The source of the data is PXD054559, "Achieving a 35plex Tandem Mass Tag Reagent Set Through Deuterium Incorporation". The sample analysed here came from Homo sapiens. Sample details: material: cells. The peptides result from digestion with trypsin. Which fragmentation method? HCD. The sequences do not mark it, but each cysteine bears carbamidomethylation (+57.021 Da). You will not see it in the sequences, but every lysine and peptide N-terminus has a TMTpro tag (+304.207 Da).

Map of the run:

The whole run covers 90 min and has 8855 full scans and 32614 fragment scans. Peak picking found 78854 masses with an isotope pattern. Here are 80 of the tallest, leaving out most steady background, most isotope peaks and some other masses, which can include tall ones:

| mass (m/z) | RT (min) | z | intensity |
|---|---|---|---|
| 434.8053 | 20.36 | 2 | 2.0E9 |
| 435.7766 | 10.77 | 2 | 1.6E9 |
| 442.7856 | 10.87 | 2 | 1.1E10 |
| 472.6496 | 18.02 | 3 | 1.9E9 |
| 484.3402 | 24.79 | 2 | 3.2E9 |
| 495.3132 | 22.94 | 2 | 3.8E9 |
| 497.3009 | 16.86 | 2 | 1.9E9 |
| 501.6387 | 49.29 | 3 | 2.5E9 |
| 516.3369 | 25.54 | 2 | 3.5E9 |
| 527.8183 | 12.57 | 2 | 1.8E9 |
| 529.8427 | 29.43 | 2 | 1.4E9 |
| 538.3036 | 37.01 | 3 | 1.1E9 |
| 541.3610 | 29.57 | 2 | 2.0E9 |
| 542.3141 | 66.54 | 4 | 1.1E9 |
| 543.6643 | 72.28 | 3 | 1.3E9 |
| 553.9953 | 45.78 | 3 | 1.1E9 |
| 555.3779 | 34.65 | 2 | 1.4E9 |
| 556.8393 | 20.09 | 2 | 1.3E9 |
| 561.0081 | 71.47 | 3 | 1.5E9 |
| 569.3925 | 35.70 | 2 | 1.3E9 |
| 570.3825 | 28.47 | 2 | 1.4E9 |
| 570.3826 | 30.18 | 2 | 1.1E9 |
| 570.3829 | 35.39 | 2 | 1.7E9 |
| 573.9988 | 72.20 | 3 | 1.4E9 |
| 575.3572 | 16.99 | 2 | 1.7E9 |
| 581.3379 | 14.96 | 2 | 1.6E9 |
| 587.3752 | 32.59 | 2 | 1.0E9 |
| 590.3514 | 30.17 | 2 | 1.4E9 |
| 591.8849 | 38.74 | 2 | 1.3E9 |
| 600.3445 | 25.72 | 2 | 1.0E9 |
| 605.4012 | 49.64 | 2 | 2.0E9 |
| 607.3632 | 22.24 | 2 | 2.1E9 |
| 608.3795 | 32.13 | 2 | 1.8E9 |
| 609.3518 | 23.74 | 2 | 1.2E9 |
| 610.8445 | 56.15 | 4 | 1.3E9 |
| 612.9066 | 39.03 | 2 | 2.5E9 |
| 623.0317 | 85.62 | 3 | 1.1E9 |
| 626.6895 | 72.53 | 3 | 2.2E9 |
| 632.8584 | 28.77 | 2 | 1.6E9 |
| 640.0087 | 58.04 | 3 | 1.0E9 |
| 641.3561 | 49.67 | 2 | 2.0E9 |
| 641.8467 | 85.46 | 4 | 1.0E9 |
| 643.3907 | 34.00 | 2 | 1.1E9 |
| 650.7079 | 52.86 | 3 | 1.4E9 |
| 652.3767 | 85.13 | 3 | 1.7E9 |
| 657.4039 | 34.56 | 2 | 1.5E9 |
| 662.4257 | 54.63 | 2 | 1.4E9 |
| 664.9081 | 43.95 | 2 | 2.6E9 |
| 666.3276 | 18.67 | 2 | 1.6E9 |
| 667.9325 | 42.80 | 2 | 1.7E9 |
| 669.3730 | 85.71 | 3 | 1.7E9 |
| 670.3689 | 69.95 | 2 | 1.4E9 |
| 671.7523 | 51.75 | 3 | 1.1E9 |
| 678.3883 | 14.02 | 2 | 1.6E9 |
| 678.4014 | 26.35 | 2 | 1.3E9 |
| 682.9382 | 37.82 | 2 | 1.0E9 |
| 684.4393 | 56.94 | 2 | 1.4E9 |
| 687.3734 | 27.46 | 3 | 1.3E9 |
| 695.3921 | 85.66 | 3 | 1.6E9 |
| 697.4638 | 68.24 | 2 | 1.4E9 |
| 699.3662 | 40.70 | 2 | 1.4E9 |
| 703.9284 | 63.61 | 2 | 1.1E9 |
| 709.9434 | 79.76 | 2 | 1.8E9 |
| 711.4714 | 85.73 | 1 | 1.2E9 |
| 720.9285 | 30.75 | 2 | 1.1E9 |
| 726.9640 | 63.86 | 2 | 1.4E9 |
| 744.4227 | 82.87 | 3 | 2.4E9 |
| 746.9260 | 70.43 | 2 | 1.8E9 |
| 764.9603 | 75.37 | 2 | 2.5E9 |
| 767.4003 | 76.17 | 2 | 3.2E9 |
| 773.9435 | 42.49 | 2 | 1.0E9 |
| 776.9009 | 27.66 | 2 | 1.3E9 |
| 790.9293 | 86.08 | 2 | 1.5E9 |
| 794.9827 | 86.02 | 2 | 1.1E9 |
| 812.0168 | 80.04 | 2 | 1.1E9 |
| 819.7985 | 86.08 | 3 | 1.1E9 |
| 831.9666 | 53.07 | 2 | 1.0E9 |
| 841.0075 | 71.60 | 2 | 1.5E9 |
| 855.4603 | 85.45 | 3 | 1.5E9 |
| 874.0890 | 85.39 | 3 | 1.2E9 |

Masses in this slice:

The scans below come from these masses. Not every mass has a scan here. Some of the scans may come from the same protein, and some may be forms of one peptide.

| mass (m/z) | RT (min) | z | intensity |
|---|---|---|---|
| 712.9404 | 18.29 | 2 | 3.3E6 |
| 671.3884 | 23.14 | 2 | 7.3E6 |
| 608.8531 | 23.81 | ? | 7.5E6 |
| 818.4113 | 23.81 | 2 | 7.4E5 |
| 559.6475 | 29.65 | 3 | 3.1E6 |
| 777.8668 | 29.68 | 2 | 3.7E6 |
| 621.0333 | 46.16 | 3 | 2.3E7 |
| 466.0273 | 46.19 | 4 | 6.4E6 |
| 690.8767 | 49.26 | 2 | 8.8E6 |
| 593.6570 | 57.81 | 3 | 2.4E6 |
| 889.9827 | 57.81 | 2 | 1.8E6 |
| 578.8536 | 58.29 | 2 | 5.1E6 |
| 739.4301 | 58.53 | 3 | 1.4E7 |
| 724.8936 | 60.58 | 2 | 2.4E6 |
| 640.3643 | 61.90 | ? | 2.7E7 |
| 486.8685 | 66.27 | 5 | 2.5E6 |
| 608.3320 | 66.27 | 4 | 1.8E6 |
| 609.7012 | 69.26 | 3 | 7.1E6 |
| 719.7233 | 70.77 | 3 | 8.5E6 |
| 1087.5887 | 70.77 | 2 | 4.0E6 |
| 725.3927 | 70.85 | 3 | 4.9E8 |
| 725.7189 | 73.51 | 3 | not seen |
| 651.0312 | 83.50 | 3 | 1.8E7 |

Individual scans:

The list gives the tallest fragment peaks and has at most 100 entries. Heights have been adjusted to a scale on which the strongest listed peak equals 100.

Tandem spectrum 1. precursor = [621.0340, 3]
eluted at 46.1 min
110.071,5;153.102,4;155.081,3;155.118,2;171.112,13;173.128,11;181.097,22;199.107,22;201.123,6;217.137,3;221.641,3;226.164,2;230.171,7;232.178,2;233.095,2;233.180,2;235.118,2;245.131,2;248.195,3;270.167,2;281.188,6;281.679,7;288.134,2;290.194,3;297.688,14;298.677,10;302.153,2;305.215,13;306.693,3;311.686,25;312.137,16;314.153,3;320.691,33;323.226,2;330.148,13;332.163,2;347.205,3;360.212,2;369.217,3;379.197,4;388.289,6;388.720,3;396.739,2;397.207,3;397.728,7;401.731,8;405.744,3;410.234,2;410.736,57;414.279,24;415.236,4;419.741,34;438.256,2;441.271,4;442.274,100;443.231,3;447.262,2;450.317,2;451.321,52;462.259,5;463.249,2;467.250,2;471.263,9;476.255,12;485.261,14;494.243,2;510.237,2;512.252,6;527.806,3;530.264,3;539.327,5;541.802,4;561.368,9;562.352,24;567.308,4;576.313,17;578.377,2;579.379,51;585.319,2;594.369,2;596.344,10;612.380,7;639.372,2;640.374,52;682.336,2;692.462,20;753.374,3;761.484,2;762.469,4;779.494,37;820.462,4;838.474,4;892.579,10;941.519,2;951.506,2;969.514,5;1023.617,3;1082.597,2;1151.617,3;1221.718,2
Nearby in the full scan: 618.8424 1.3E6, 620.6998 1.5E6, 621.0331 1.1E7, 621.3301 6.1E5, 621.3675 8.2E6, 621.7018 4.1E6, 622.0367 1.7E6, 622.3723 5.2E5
Fragment matches: imm H at 110.071 | PT-CO internal at 171.112 | LS-CO internal at 173.128 | PT-H2O internal at 181.097 | PT internal at 199.107 | LS internal at 201.123 | ML-CO internal at 217.137 | b1++ at 221.641 | y1++ at 226.164 | TM internal at 233.095 | ML internal at 245.131 | b2++ at 270.167 | y2-NH3++ at 281.679 | y2++ at 290.194 | tag ion at 305.215 | b3-H2O++ at 311.686 | PTM-H2O internal at 312.137 | MLS-H2O internal at 314.153 | b3++ at 320.691 | PTM internal at 330.148 | MLS internal at 332.163 | b4-H2O++ at 360.212 | b4++ at 369.217 | PTPT internal at 397.207 | b5-H2O++ at 410.736 | a1 at 414.279 | b5++ at 419.741 | b1 at 442.274 | PTML internal at 443.231 | y1 at 451.321 | b6-H2O++ at 476.255 | b6++ at 485.261 | PTMLS internal at 530.264 | b2 at 539.327 | b7++ at 541.802 | y2-H2O at 561.368 | y2-NH3 at 562.352 | b8-H2O++ at 576.313 | y2 at 579.379 | b8++ at 585.319 | a3 at 612.380 | b3 at 640.374 | y3 at 692.462 | y4-H2O at 761.484 | y4-NH3 at 762.469 | y4 at 779.494 | b5-H2O at 820.462 | b5 at 838.474 | y5 at 892.579 | a6 at 941.519 | b6-H2O at 951.506 | b6 at 969.514 | y6 at 1023.617 | b7 at 1082.597 | b8-H2O at 1151.617 | y8 at 1221.718
Best match: HPTPTMLSIQK (prob. 0.99)
From: Transcription elongation regulator 1 (TCERG1, O14776)

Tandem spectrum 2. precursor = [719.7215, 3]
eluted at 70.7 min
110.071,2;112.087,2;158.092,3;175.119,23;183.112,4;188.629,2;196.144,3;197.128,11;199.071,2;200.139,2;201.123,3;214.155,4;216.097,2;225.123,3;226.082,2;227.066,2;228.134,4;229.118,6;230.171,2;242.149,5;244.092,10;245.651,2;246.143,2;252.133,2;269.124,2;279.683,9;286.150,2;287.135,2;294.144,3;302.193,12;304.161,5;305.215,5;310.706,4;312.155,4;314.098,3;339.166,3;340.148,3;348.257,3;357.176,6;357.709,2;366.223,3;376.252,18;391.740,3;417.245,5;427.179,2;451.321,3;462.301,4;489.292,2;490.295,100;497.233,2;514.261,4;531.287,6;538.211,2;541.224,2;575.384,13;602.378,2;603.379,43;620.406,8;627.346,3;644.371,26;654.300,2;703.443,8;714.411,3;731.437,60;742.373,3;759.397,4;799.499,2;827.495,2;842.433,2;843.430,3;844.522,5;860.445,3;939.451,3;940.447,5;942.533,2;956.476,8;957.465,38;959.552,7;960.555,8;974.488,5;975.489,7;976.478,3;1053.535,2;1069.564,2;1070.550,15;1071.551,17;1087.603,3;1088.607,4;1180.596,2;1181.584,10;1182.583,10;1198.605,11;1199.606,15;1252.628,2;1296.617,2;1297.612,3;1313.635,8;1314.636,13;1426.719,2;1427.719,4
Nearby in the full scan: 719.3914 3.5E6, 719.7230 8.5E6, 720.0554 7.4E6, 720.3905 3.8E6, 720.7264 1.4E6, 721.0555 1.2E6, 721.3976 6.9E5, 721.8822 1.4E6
Fragment matches: imm R-NH3 at 112.087 | y1-NH3 at 158.092 | y1 at 175.119 | N[Ammonia-loss]T internal at 199.071 | NL-CO internal at 200.139 | ID-CO internal at 201.123 | LQ-CO internal at 214.155 | DQ-CO internal at 216.097 | NL internal at 228.134 | ID internal at 229.118 | LQ internal at 242.149 | DQ internal at 244.092 | y2-H2O at 286.150 | y2-NH3 at 287.135 | IN[Ammonia-loss]T-H2O internal at 294.144 | y2 at 304.161 | tag ion at 305.215 | IN[Ammonia-loss]T internal at 312.155 | N[Ammonia-loss]TD internal at 314.098 | QIN[Ammonia-loss] internal at 339.166 | a1 at 348.257 | QID internal at 357.176 | b1 at 376.252 | y3 at 417.245 | IN[Ammonia-loss]TD internal at 427.179 | a2 at 462.301 | b2 at 490.295 | y4-NH3 at 514.261 | y4 at 531.287 | a3 at 575.384 | b3 at 603.379 | y5-NH3 at 627.346 | y5 at 644.371 | a4 at 703.443 | b4-NH3 at 714.411 | b4 at 731.437 | y6-NH3 at 742.373 | y6 at 759.397 | b5-NH3 at 827.495 | y7-H2O at 842.433 | y7-NH3 at 843.430 | b5 at 844.522 | y7 at 860.445 | y8-H2O at 939.451 | y8-NH3 at 940.447 | y8 at 957.465 | b6 at 959.552 | b6 isotope at 960.555 | y9 at 1070.550 | y9 isotope at 1071.551 | b7 at 1087.603 | b7 isotope at 1088.607 | y10-H2O at 1180.596 | y10-NH3 at 1181.584 | y10-NH3 isotope at 1182.583 | y10 at 1198.605 | y10 isotope at 1199.606 | y11-NH3 at 1296.617 | y11-NH3 isotope at 1297.612 | y11 at 1313.635 | y11 isotope at 1314.636 | y12 at 1426.719
Best match: ANLQIDQIN[Ammonia-loss]TDLNLER (prob. 0.75)
From: Myosin-9 (MYH9, P35579), if the peptide is right

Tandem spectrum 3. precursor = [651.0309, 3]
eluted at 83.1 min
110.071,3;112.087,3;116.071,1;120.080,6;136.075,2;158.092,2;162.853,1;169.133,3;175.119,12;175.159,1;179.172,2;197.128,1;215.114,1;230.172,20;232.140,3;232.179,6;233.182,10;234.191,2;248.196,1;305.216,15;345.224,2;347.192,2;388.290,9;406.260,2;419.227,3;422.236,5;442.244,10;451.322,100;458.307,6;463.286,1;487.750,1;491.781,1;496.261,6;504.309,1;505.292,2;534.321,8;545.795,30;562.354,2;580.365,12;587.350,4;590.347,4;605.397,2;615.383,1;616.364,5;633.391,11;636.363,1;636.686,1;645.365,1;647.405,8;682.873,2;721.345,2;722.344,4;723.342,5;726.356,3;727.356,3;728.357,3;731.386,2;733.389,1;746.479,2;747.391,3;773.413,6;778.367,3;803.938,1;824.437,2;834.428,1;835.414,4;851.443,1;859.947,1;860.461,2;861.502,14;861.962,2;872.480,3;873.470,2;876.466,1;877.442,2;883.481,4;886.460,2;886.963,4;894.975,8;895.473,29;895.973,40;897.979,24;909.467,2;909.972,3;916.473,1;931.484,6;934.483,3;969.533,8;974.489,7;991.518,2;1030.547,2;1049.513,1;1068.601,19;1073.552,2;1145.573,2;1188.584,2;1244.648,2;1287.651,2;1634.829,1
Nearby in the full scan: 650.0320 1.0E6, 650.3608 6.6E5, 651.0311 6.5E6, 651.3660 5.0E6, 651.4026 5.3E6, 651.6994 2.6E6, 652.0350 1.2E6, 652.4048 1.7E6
Fragment matches: imm R-NH3 at 112.087 | y1-NH3 at 158.092 | y1 at 175.119 | y2-NH3 at 215.114 | y2 at 232.140 | tag ion at 305.216 | y3 at 345.224 | b1 at 406.260 | y4 at 458.307 | b2 at 463.286 | y9-NH3++ at 487.750 | y9++ at 496.261 | b3 at 534.321 | y10++ at 545.795 | y5 at 587.350 | b4 at 647.405 | y6-NH3 at 721.345 | b5 at 746.479 | y15++ at 773.413 | y7-NH3 at 778.367 | b6 at 861.502 | y8-NH3 at 877.442 | y9-NH3 at 974.489 | y9 at 991.518 | y10-NH3 at 1073.552 | y11-NH3 at 1188.584 | y12-NH3 at 1287.651
Best match: TGAIVDVPVGEELLGR + a sodium ion in place of a proton (+21.982 Da) (site open) (prob. 0.90)
From: ATP synthase F(1) complex subunit alpha, mitochondrial (ATP5F1A, P25705)

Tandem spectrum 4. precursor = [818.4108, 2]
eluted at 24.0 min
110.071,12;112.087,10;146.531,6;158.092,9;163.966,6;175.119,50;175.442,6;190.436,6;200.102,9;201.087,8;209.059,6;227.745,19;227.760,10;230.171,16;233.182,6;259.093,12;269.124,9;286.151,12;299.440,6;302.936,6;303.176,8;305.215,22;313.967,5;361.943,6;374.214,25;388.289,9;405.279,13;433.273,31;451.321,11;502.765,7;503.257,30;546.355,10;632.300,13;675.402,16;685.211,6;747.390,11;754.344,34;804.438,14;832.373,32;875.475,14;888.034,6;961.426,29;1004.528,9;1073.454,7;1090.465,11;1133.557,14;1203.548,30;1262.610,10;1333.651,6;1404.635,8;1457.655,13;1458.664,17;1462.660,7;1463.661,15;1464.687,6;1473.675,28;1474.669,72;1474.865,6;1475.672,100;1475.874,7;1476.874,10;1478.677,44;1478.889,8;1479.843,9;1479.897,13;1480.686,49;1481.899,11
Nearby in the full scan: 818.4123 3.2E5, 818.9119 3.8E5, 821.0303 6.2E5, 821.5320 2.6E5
Fragment matches: imm R-NH3 at 112.087 | y1-NH3 at 158.092 | y1 at 175.119 | y2-NH3 at 286.151 | y2 at 303.176 | tag ion at 305.215 | y3 at 374.214 | a1 at 405.279 | b1 at 433.273 | y4 at 503.257 | b2 at 546.355 | y5 at 632.300 | b3 at 675.402 | b4 at 804.438 | y7 at 832.373 | b5 at 875.475 | y8 at 961.426 | b6 at 1004.528 | y9-NH3 at 1073.454 | y9 at 1090.465 | b7 at 1133.557 | y10 at 1203.548 | b8 at 1262.610 | b9 at 1333.651
Best match: QLEEAEEEAQR (prob. 0.99)
From: Myosin-9 (MYH9, P35579)

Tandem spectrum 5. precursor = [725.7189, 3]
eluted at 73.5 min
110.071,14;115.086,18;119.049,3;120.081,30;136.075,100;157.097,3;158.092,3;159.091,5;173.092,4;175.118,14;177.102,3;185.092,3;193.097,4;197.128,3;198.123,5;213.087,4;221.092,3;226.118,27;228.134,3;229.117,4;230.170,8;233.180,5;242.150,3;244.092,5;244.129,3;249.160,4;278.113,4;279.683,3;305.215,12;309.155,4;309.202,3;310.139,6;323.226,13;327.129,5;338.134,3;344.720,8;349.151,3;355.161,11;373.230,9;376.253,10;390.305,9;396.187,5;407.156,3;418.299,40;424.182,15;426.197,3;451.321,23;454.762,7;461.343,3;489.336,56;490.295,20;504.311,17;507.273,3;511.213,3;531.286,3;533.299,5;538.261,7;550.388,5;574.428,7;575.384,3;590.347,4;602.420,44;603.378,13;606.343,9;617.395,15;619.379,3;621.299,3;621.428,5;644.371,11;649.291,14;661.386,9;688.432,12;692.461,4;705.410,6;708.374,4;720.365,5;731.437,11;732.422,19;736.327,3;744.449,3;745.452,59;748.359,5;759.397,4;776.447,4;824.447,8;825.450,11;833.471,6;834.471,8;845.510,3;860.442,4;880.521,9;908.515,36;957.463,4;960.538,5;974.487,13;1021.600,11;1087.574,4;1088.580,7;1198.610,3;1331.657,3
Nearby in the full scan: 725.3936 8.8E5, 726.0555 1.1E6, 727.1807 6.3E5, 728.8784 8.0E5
Fragment matches: y1-NH3 at 158.092 | y1 at 175.118 | tag ion at 305.215 | b1 at 376.253 | b2 at 490.295 | y4 at 531.286 | a3 at 575.384 | b3 at 603.378 | y5 at 644.371 | b4 at 732.422 | y6 at 759.397 | b5 at 845.510 | y7 at 860.442 | y8-NH3 at 957.463 | b6 at 960.538 | y8 at 974.487 | y9 at 1087.574 | b7 at 1088.580 | y10-NH3 at 1198.610
Best match: ANLQ[Deamidated]IDQINTDLNLER (prob. 0.90)
From: Myosin-9 (MYH9, P35579)

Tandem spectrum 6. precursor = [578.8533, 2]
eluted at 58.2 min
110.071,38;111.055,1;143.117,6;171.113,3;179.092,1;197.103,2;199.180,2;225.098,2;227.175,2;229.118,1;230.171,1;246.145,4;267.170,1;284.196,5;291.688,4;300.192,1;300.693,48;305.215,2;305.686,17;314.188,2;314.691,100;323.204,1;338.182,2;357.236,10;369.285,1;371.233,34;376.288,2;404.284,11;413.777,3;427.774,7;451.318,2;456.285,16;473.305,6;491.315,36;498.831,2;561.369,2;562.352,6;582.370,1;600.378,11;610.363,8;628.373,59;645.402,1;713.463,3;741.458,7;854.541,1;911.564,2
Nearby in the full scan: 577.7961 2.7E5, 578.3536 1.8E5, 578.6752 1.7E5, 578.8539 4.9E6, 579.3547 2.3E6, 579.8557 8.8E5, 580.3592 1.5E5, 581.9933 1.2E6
Fragment matches: imm H at 110.071 | LG-CO internal at 143.117 | LG internal at 171.113 | SH-CO internal at 197.103 | LL-CO internal at 199.180 | SH internal at 225.098 | LL internal at 227.175 | y2-NH3 at 229.118 | y2 at 246.145 | LLG internal at 284.196 | tag ion at 305.215 | SHL internal at 338.182 | b4++ at 371.233 | a1 at 376.288 | b1 at 404.284 | b5++ at 427.774 | b6++ at 456.285 | b2-H2O at 473.305 | b2 at 491.315 | a3 at 600.378 | b3-H2O at 610.363 | b3 at 628.373 | a4 at 713.463 | b4 at 741.458 | b5 at 854.541 | b6 at 911.564
Best match: VSHLLGIN (prob. 0.98)
From: Myosin-9 (MYH9, P35579)

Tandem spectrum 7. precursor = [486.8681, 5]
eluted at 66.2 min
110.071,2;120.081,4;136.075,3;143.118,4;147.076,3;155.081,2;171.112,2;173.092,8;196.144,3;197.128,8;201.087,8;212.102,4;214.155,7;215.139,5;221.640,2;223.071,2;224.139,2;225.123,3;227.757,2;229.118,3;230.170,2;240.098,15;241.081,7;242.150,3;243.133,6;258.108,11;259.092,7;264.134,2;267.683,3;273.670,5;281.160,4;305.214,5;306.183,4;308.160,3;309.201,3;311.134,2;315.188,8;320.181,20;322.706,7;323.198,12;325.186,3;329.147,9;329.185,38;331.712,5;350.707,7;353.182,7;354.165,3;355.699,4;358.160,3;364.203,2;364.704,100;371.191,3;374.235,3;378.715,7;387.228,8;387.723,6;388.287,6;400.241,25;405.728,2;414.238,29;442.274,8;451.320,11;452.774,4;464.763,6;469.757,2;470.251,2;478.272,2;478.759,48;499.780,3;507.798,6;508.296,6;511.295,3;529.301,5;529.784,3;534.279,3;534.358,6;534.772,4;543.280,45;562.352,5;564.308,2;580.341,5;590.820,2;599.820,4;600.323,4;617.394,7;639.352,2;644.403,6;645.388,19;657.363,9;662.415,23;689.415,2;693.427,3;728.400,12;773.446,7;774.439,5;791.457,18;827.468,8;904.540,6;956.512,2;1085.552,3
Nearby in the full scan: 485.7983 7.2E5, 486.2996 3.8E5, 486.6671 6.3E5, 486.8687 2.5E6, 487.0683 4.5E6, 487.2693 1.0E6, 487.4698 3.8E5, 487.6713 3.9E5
Fragment matches: imm H at 110.071 | AV-CO internal at 143.118 | AV internal at 171.112 | AE-CO internal at 173.092 | AE internal at 201.087 | QT[Dehydrated] internal at 212.102 | QL-CO internal at 214.155 | EL-CO internal at 215.139 | b1++ at 221.640 | EL-H2O internal at 225.123 | VE internal at 229.118 | EQ-H2O internal at 240.098 | EE-H2O internal at 241.081 | QL internal at 242.150 | EL internal at 243.133 | EQ internal at 258.108 | EE internal at 259.092 | y2++ at 267.683 | tag ion at 305.214 | AEQ-H2O internal at 311.134 | b3-H2O++ at 320.181 | y3-H2O++ at 322.706 | y3-NH3++ at 323.198 | AEQ internal at 329.147 | b3++ at 329.185 | y3++ at 331.712 | EQL-H2O internal at 353.182 | b4-H2O++ at 355.699 | VEE internal at 358.160 | b4++ at 364.704 | EQL internal at 371.191 | y4-H2O++ at 387.228 | y4-NH3++ at 387.723 | b5-NH3++ at 405.728 | b5++ at 414.238 | b1 at 442.274 | y1 at 451.320 | y5++ at 452.774 | b6-H2O++ at 469.757 | b6++ at 478.759 | y6-H2O++ at 507.798 | y6-NH3++ at 508.296 | b2-H2O at 511.295 | b2 at 529.301 | b7-H2O++ at 534.279 | y2 at 534.358 | b7-NH3++ at 534.772 | b7++ at 543.280 | b8-H2O++ at 590.820 | b8++ at 599.820 | b8++ isotope at 600.323 | b3-H2O at 639.352 | y3-H2O at 644.403 | y3-NH3 at 645.388 | b3 at 657.363 | y3 at 662.415 | b4 at 728.400 | y4-H2O at 773.446 | y4 at 791.457 | b5 at 827.468 | y5 at 904.540 | b6 at 956.512 | b7 at 1085.552
Best match: HSQAVEELAEQLEQT[Dehydrated]K (prob. 0.90)
From: Myosin-9 (MYH9, P35579)

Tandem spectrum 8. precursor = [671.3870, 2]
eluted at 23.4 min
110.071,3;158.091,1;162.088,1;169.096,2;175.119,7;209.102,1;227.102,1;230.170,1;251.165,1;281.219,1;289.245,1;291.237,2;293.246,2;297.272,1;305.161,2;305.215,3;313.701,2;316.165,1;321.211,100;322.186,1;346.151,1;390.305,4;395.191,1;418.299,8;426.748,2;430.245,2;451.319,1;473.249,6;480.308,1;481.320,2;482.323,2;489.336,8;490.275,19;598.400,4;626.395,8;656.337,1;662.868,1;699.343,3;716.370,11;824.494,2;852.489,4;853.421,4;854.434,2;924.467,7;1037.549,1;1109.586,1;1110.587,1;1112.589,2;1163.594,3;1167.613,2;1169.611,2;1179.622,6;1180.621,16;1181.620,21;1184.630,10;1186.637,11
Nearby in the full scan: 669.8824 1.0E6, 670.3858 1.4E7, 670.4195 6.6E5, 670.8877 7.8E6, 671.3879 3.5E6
Fragment matches: imm H at 110.071 | y1-NH3 at 158.091 | y1 at 175.119 | y2-NH3 at 305.161 | tag ion at 305.215 | PAF internal at 316.165 | y2 at 322.186 | a1 at 390.305 | PEPA internal at 395.191 | b1 at 418.299 | b5++ at 426.748 | y4-NH3 at 473.249 | b2 at 489.336 | y4 at 490.275 | a3 at 598.400 | b3 at 626.395 | prec-NH3++ at 662.868 | y6-NH3 at 699.343 | y6 at 716.370 | a5 at 824.494 | b5 at 852.489 | y7 at 853.421 | y8 at 924.467
Best match: IAHPEPAFR (prob. 0.90)
From: Mitochondrial intermediate peptidase (MIPEP, Q99797)

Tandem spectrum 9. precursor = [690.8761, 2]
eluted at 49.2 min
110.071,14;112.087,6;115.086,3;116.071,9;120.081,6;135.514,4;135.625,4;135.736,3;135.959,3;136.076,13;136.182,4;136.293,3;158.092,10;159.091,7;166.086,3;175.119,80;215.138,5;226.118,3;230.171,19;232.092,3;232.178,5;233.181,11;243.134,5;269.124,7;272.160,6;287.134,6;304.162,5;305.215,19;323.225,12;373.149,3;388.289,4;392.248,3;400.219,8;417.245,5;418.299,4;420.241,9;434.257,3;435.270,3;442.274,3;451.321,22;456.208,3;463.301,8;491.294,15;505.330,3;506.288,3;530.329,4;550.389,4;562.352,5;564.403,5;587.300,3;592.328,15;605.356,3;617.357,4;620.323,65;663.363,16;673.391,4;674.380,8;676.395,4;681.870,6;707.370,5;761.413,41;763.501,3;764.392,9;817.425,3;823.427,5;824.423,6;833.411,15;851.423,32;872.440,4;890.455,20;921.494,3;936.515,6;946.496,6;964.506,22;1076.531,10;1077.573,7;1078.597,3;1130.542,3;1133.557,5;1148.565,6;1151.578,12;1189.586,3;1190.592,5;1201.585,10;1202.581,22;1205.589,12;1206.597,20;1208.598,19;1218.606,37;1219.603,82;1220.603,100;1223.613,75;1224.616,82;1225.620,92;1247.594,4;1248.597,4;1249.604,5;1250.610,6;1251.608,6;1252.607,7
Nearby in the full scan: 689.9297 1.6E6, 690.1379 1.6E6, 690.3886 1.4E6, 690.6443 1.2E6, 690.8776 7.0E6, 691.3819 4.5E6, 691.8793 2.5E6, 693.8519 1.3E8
Fragment matches: imm R-NH3 at 112.087 | y1-NH3 at 158.092 | imm W at 159.091 | y1 at 175.119 | SGS internal at 232.092 | y2-NH3 at 287.134 | y2 at 304.162 | tag ion at 305.215 | y3-NH3 at 400.219 | y3 at 417.245 | a1 at 463.301 | b1 at 491.294 | y4 at 530.329 | y5 at 617.357 | y6 at 674.380 | prec-H2O++ at 681.870 | b3 at 707.370 | y7 at 761.413 | b4 at 764.392 | a5 at 823.427 | b5-H2O at 833.411 | b5 at 851.423 | y8-H2O at 872.440 | y8 at 890.455 | a6 at 936.515 | b6-H2O at 946.496 | b6 at 964.506
Best match: WESGSLLER (prob. 0.99)
From: Transcription elongation regulator 1 (TCERG1, O14776)

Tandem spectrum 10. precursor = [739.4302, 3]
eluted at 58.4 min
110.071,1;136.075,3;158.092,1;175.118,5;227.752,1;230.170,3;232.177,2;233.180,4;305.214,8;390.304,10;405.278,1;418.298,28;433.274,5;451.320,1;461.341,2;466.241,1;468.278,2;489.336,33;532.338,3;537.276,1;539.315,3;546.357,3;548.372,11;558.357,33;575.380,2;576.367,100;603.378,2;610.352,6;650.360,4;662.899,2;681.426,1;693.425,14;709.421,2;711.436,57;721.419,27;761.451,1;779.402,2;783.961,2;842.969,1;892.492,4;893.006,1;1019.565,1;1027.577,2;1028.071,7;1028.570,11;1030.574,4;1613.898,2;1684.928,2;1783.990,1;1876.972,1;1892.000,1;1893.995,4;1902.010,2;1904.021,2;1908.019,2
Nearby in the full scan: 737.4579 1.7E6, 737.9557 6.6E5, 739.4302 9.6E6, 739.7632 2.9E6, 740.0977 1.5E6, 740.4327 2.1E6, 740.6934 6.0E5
Fragment matches: imm Y at 136.075 | y1-NH3 at 158.092 | y1 at 175.118 | tag ion at 305.214 | a1 at 405.278 | b1 at 433.274 | y3 at 466.241 | b2 at 532.338 | y4 at 537.276 | a3 at 575.380 | b3 at 603.378 | y5 at 650.360 | b7++ at 662.899 | b5 at 761.451 | y6 at 779.402 | b9++ at 783.961 | y12++ at 842.969 | b6 at 892.492 | y11 at 1613.898 | y12 at 1684.928 | y13 at 1783.990
Best match: QVAGTMKLELAQYR (prob. 0.90)
From: ATP synthase F(1) complex subunit alpha, mitochondrial (ATP5F1A, P25705)

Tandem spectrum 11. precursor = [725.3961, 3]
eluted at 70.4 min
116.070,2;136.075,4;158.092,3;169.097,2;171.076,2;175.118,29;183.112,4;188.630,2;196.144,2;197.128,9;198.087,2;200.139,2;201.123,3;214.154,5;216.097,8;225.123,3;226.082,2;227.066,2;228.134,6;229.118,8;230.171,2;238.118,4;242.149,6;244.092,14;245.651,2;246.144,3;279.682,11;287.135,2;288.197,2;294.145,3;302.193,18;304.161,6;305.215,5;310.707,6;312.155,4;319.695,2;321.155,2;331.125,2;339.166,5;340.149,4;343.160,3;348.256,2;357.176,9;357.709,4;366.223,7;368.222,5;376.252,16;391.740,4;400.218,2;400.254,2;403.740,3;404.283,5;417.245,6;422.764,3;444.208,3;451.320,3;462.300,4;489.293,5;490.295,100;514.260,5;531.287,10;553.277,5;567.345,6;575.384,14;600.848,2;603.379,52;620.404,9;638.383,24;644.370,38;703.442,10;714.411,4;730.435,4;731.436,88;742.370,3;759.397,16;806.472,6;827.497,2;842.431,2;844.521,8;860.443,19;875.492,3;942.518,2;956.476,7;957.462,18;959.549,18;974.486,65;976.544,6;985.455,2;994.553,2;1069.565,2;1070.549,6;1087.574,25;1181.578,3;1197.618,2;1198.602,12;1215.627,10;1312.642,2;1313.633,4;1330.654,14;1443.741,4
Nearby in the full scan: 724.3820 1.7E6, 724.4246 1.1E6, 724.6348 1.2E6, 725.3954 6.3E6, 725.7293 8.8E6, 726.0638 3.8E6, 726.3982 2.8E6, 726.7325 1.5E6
Compared with scan 5, the neutral mass is about 0.97 Da lighter. Shared peaks include that scan's b3, y1, y4, y5, y6, y7, y8 and y9. Shifted by that mass: scan 5's b6 to 959.549.
Fragment matches: y1-NH3 at 158.092 | y1 at 175.118 | NT-H2O internal at 198.087 | NL-CO internal at 200.139 | ID-CO internal at 201.123 | LQ-CO internal at 214.154 | NT internal at 216.097 | NL internal at 228.134 | ID internal at 229.118 | LQ internal at 242.149 | DQ internal at 244.092 | y2-NH3 at 287.135 | y2 at 304.161 | tag ion at 305.215 | NTD internal at 331.125 | DLN internal at 343.160 | a1 at 348.256 | QID internal at 357.176 | b1 at 376.252 | y3-NH3 at 400.218 | y3 at 417.245 | INTD internal at 444.208 | a2 at 462.300 | b2 at 490.295 | y4-NH3 at 514.260 | y4 at 531.287 | a3 at 575.384 | b3 at 603.379 | y5 at 644.370 | a4 at 703.442 | b4-NH3 at 714.411 | b4 at 731.436 | y6-NH3 at 742.370 | y6 at 759.397 | b5-NH3 at 827.497 | y7-H2O at 842.431 | b5 at 844.521 | y7 at 860.443 | b6-NH3 at 942.518 | y8-H2O at 956.476 | y8-NH3 at 957.462 | b6 at 959.549 | y8 at 974.486 | y9-H2O at 1069.565 | y9-NH3 at 1070.549 | y9 at 1087.574 | y10-H2O at 1197.618 | y10-NH3 at 1198.602 | y10 at 1215.627 | y11-H2O at 1312.642 | y11-NH3 at 1313.633 | y11 at 1330.654 | y12 at 1443.741
Best match: ANLQIDQINTDLNLER (prob. 0.99)
From: Myosin-9 (MYH9, P35579)

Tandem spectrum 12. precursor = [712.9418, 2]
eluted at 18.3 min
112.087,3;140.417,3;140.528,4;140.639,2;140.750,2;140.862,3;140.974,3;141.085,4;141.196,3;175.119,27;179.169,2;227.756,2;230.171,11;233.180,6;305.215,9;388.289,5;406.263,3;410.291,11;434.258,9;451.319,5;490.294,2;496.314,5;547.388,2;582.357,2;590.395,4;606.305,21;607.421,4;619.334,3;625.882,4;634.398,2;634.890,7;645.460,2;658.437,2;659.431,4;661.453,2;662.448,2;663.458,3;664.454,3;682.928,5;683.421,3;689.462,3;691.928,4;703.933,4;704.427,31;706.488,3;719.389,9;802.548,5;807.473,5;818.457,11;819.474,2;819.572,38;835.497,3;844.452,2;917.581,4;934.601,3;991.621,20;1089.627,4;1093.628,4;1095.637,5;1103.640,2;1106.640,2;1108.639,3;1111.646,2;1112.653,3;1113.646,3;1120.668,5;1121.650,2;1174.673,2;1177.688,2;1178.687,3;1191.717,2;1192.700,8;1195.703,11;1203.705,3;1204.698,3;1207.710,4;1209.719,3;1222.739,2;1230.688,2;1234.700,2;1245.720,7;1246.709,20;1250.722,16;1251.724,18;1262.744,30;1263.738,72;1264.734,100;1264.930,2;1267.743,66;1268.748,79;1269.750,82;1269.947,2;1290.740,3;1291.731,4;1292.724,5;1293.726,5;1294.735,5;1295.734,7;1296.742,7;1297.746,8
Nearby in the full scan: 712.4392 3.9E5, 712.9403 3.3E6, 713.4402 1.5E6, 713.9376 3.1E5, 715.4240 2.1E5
Fragment matches: imm R-NH3 at 112.087 | y1 at 175.119 | tag ion at 305.215 | a1 at 406.263 | y4++ at 410.291 | b1 at 434.258 | y6++ at 496.314 | y2-NH3 at 590.395 | b3 at 606.305 | y2 at 607.421 | b6++ at 625.882 | IVK internal at 645.460 | y3-NH3 at 689.462 | prec-H2O++ at 703.933 | prec-NH3++ at 704.427 | y3 at 706.488 | b4 at 719.389 | y4-NH3 at 802.548 | b5 at 818.457 | y4 at 819.572 | y5-NH3 at 917.581 | y5 at 934.601 | y6 at 991.621
Best match: EGDIVKR (prob. 0.99)
From: ATP synthase F(1) complex subunit alpha, mitochondrial (ATP5F1A, P25705)

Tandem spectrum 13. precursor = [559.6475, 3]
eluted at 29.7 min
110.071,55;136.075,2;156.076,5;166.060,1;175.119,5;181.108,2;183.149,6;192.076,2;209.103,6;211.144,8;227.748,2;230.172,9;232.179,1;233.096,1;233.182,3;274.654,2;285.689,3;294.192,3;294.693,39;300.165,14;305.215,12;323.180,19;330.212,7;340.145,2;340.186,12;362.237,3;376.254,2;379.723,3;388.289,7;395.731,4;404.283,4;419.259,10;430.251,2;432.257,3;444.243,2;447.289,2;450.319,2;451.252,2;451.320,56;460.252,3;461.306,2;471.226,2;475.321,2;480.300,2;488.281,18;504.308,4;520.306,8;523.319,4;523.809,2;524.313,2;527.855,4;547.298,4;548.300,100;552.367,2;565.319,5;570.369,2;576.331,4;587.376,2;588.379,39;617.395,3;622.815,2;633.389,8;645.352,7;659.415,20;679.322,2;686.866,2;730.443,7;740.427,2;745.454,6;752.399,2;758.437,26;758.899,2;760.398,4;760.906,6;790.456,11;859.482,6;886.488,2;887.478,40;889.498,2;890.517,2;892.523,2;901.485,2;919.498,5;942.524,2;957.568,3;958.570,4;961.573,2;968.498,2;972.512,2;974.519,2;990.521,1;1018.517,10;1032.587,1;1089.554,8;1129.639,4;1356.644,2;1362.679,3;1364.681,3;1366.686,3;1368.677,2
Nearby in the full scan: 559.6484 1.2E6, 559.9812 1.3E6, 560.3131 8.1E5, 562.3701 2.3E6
Fragment matches: imm H at 110.071 | AH-CO internal at 181.108 | PL-CO internal at 183.149 | AH internal at 209.103 | PL internal at 211.144 | y2++ at 294.693 | tag ion at 305.215 | y3++ at 330.212 | MAH internal at 340.145 | EPL internal at 340.186 | b1 at 362.237 | y4++ at 395.731 | b2 at 419.259 | y5-H2O++ at 451.252 | y1 at 451.320 | y5++ at 460.252 | PLEM internal at 471.226 | a3 at 520.306 | b3 at 548.300 | y7++ at 565.319 | y2-H2O at 570.369 | y2 at 588.379 | b4 at 645.352 | y3 at 659.415 | PLEMAH internal at 679.322 | a5 at 730.443 | b5-H2O at 740.427 | b5 at 758.437 | y4 at 790.456 | a6 at 859.482 | b6 at 887.478 | y5-H2O at 901.485 | y5 at 919.498 | a7 at 990.521 | b7 at 1018.517 | y6 at 1032.587 | b8 at 1089.554 | y7 at 1129.639
Best match: GGEPLEMAHK (prob. 0.99)
From: Copper-transporting ATPase 1 (ATP7A, Q04656)

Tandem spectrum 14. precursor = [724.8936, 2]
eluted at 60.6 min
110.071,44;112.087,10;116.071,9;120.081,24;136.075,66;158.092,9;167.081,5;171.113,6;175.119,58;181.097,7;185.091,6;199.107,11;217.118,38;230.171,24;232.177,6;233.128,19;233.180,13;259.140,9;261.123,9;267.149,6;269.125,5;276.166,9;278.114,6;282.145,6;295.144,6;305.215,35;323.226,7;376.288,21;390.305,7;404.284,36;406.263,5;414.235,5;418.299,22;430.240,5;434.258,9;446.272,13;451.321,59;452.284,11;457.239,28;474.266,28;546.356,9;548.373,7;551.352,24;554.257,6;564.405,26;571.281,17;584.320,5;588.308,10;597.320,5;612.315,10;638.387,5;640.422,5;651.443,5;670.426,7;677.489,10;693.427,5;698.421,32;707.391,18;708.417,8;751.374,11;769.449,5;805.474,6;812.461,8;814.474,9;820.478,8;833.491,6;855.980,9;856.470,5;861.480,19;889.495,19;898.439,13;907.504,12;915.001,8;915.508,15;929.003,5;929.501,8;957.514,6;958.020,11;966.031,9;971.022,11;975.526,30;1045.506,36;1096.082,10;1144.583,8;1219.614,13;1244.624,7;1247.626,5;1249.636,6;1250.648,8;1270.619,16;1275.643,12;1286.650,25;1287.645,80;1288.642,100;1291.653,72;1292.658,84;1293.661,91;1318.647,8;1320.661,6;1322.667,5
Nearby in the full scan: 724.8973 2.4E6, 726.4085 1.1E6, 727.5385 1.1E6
Fragment matches: imm R-NH3 at 112.087 | imm F at 120.081 | imm Y at 136.075 | y1-NH3 at 158.092 | y1 at 175.119 | y2-NH3 at 259.140 | y2 at 276.166 | tag ion at 305.215 | a1 at 376.288 | b1 at 404.284 | y4-NH3 at 457.239 | y4 at 474.266 | b2 at 551.352 | y5-NH3 at 571.281 | y5 at 588.308 | a3 at 670.426 | b3 at 698.421 | y6 at 751.374 | a4 at 833.491 | b4 at 861.480 | y7 at 898.439 | b5-H2O at 957.514 | b5 at 975.526 | y8 at 1045.506
Best match: VFFYNPTTR (prob. 0.99)
From: Transcription elongation regulator 1 (TCERG1, O14776)

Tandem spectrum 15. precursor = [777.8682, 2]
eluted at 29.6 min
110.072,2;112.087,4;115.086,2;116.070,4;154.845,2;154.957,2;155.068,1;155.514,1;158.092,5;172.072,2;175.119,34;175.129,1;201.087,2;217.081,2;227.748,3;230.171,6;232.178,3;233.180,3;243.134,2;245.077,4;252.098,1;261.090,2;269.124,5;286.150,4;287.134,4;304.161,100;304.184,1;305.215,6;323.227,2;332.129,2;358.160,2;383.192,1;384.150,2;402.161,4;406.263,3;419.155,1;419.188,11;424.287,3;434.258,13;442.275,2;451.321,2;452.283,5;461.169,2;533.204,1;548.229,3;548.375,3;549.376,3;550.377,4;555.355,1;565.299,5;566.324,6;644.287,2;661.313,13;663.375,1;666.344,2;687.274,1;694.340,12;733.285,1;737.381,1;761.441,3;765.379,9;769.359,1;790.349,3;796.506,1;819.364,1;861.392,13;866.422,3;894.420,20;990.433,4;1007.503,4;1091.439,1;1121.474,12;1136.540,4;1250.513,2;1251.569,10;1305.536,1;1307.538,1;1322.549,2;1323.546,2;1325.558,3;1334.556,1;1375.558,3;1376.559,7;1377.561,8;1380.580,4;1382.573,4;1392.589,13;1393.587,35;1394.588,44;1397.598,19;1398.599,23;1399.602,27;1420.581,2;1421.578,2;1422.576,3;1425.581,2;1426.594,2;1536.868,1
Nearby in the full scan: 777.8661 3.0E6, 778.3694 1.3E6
Fragment matches: imm R-NH3 at 112.087 | y1-NH3 at 158.092 | y1 at 175.119 | EA internal at 201.087 | ED-CO internal at 217.081 | EL internal at 243.134 | ED internal at 245.077 | ME internal at 261.090 | y2-H2O at 286.150 | y2-NH3 at 287.134 | y2 at 304.161 | tag ion at 305.215 | MEA internal at 332.129 | LED internal at 358.160 | y3-NH3 at 402.161 | a1 at 406.263 | y3 at 419.188 | b1 at 434.258 | MEAE internal at 461.169 | y4 at 548.229 | b2 at 565.299 | y5-NH3 at 644.287 | y5 at 661.313 | a3 at 666.344 | b3 at 694.340 | a4 at 737.381 | b4 at 765.379 | prec-NH3++ at 769.359 | y6 at 790.349 | y7 at 861.392 | a5 at 866.422 | b5 at 894.420 | y8 at 990.433 | b6 at 1007.503 | y9 at 1121.474 | b7 at 1136.540 | b8 at 1251.569
Best match: EMEAELEDER (prob. 0.99)
From: Myosin-9 (MYH9, P35579)

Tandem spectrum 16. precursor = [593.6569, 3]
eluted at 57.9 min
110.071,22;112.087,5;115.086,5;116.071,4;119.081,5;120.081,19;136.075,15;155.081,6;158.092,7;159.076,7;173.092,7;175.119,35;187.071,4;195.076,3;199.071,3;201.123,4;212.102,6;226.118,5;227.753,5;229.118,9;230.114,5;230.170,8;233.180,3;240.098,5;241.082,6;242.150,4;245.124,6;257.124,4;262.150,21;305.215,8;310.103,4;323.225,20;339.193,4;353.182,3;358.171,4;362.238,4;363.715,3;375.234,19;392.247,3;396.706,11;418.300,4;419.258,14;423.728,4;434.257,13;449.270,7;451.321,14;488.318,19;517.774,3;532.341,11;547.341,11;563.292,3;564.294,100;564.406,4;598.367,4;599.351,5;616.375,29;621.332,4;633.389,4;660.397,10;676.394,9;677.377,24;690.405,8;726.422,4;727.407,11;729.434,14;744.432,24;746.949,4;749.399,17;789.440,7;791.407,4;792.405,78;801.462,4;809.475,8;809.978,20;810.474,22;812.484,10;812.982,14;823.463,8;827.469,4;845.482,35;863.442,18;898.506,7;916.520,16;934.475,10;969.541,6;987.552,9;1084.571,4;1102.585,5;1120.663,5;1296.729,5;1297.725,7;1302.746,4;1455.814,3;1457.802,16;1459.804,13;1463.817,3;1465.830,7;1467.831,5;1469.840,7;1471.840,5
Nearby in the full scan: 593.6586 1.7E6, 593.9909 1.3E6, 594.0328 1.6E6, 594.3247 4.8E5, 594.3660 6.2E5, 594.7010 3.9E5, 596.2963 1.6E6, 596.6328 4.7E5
Fragment matches: imm R-NH3 at 112.087 | AT-H2O internal at 155.081 | y1-NH3 at 158.092 | DA-CO internal at 159.076 | AT internal at 173.092 | y1 at 175.119 | DA internal at 187.071 | LS internal at 201.123 | TQ-H2O internal at 212.102 | DL internal at 229.118 | TQ internal at 230.114 | QL internal at 242.150 | y2-NH3 at 245.124 | QQ internal at 257.124 | y2 at 262.150 | tag ion at 305.215 | TQQ internal at 358.171 | b1 at 362.238 | y6-H2O++ at 363.715 | y3 at 375.234 | b2 at 449.270 | y4 at 488.318 | b3 at 564.294 | y5-H2O at 598.367 | y5-NH3 at 599.351 | y5 at 616.375 | b4 at 677.377 | y6-H2O at 726.422 | y6-NH3 at 727.407 | y6 at 744.432 | b5 at 792.405 | y7-H2O at 827.469 | y7 at 845.482 | b6 at 863.442 | y8-H2O at 898.506 | y8 at 916.520 | b7 at 934.475 | y9-H2O at 969.541 | y9 at 987.552 | y10-H2O at 1084.571 | y10 at 1102.585
Best match: GSDLDAATQQLLSR (prob. 0.99)
From: ATP synthase F(1) complex subunit alpha, mitochondrial (ATP5F1A, P25705)

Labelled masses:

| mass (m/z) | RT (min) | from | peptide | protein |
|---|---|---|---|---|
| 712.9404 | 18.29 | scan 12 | EGDIVKR | ATP5F1A |
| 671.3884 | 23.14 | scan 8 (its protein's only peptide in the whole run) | IAHPEPAFR | MIPEP (rests on one peptide) |
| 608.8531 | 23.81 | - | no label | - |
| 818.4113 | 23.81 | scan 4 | QLEEAEEEAQR | MYH9 |
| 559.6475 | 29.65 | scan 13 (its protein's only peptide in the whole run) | GGEPLEMAHK | ATP7A (rests on one peptide) |
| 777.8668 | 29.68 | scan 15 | EMEAELEDER | MYH9 |
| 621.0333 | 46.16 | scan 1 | HPTPTMLSIQK | TCERG1 |
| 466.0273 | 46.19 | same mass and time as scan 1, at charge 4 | HPTPTMLSIQK | TCERG1 |
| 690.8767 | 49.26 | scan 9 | WESGSLLER | TCERG1 |
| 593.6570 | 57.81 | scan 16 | GSDLDAATQQLLSR | ATP5F1A |
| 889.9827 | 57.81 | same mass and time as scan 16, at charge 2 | GSDLDAATQQLLSR | ATP5F1A |
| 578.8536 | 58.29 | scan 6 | VSHLLGIN | MYH9 |
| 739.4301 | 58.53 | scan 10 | QVAGTMKLELAQYR | ATP5F1A |
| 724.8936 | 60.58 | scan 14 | VFFYNPTTR | TCERG1 |
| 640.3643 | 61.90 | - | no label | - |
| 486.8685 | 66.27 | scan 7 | HSQAVEELAEQLEQT[Dehydrated]K | MYH9 |
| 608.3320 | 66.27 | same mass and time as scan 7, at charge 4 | HSQAVEELAEQLEQT[Dehydrated]K | MYH9 |
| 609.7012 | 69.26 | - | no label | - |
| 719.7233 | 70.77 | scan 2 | ANLQIDQIN[Ammonia-loss]TDLNLER (uncertain) | MYH9, if the peptide is right |
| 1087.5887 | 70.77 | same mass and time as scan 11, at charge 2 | ANLQIDQINTDLNLER | MYH9 |
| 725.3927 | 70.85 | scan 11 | ANLQIDQINTDLNLER | MYH9 |
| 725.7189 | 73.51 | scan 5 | ANLQ[Deamidated]IDQINTDLNLER | MYH9 |
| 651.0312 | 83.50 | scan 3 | TGAIVDVPVGEELLGR, carrying a sodium ion in place of a proton (+21.982 Da) at an undetermined site | ATP5F1A |

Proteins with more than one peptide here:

- Scans 1, 9 and 14: 3 peptides of Transcription elongation regulator 1 (TCERG1, O14776). These scans cover residues 544-552, 589-599 and 931-939 of its 1098 residues.
- Scans 3, 10, 12 and 16: 4 peptides of ATP synthase F(1) complex subunit alpha, mitochondrial (ATP5F1A, P25705). These scans cover residues 127-149, 428-441 and 450-463 of its 553 residues.
- Scans 4, 5, 6, 7, 11 and 15: 5 peptides of Myosin-9 (MYH9, P35579). These scans cover residues 374-381, 1194-1209, 1593-1602, 1755-1770 and 1878-1888 of its 1960 residues. Scan 2 may belong here too.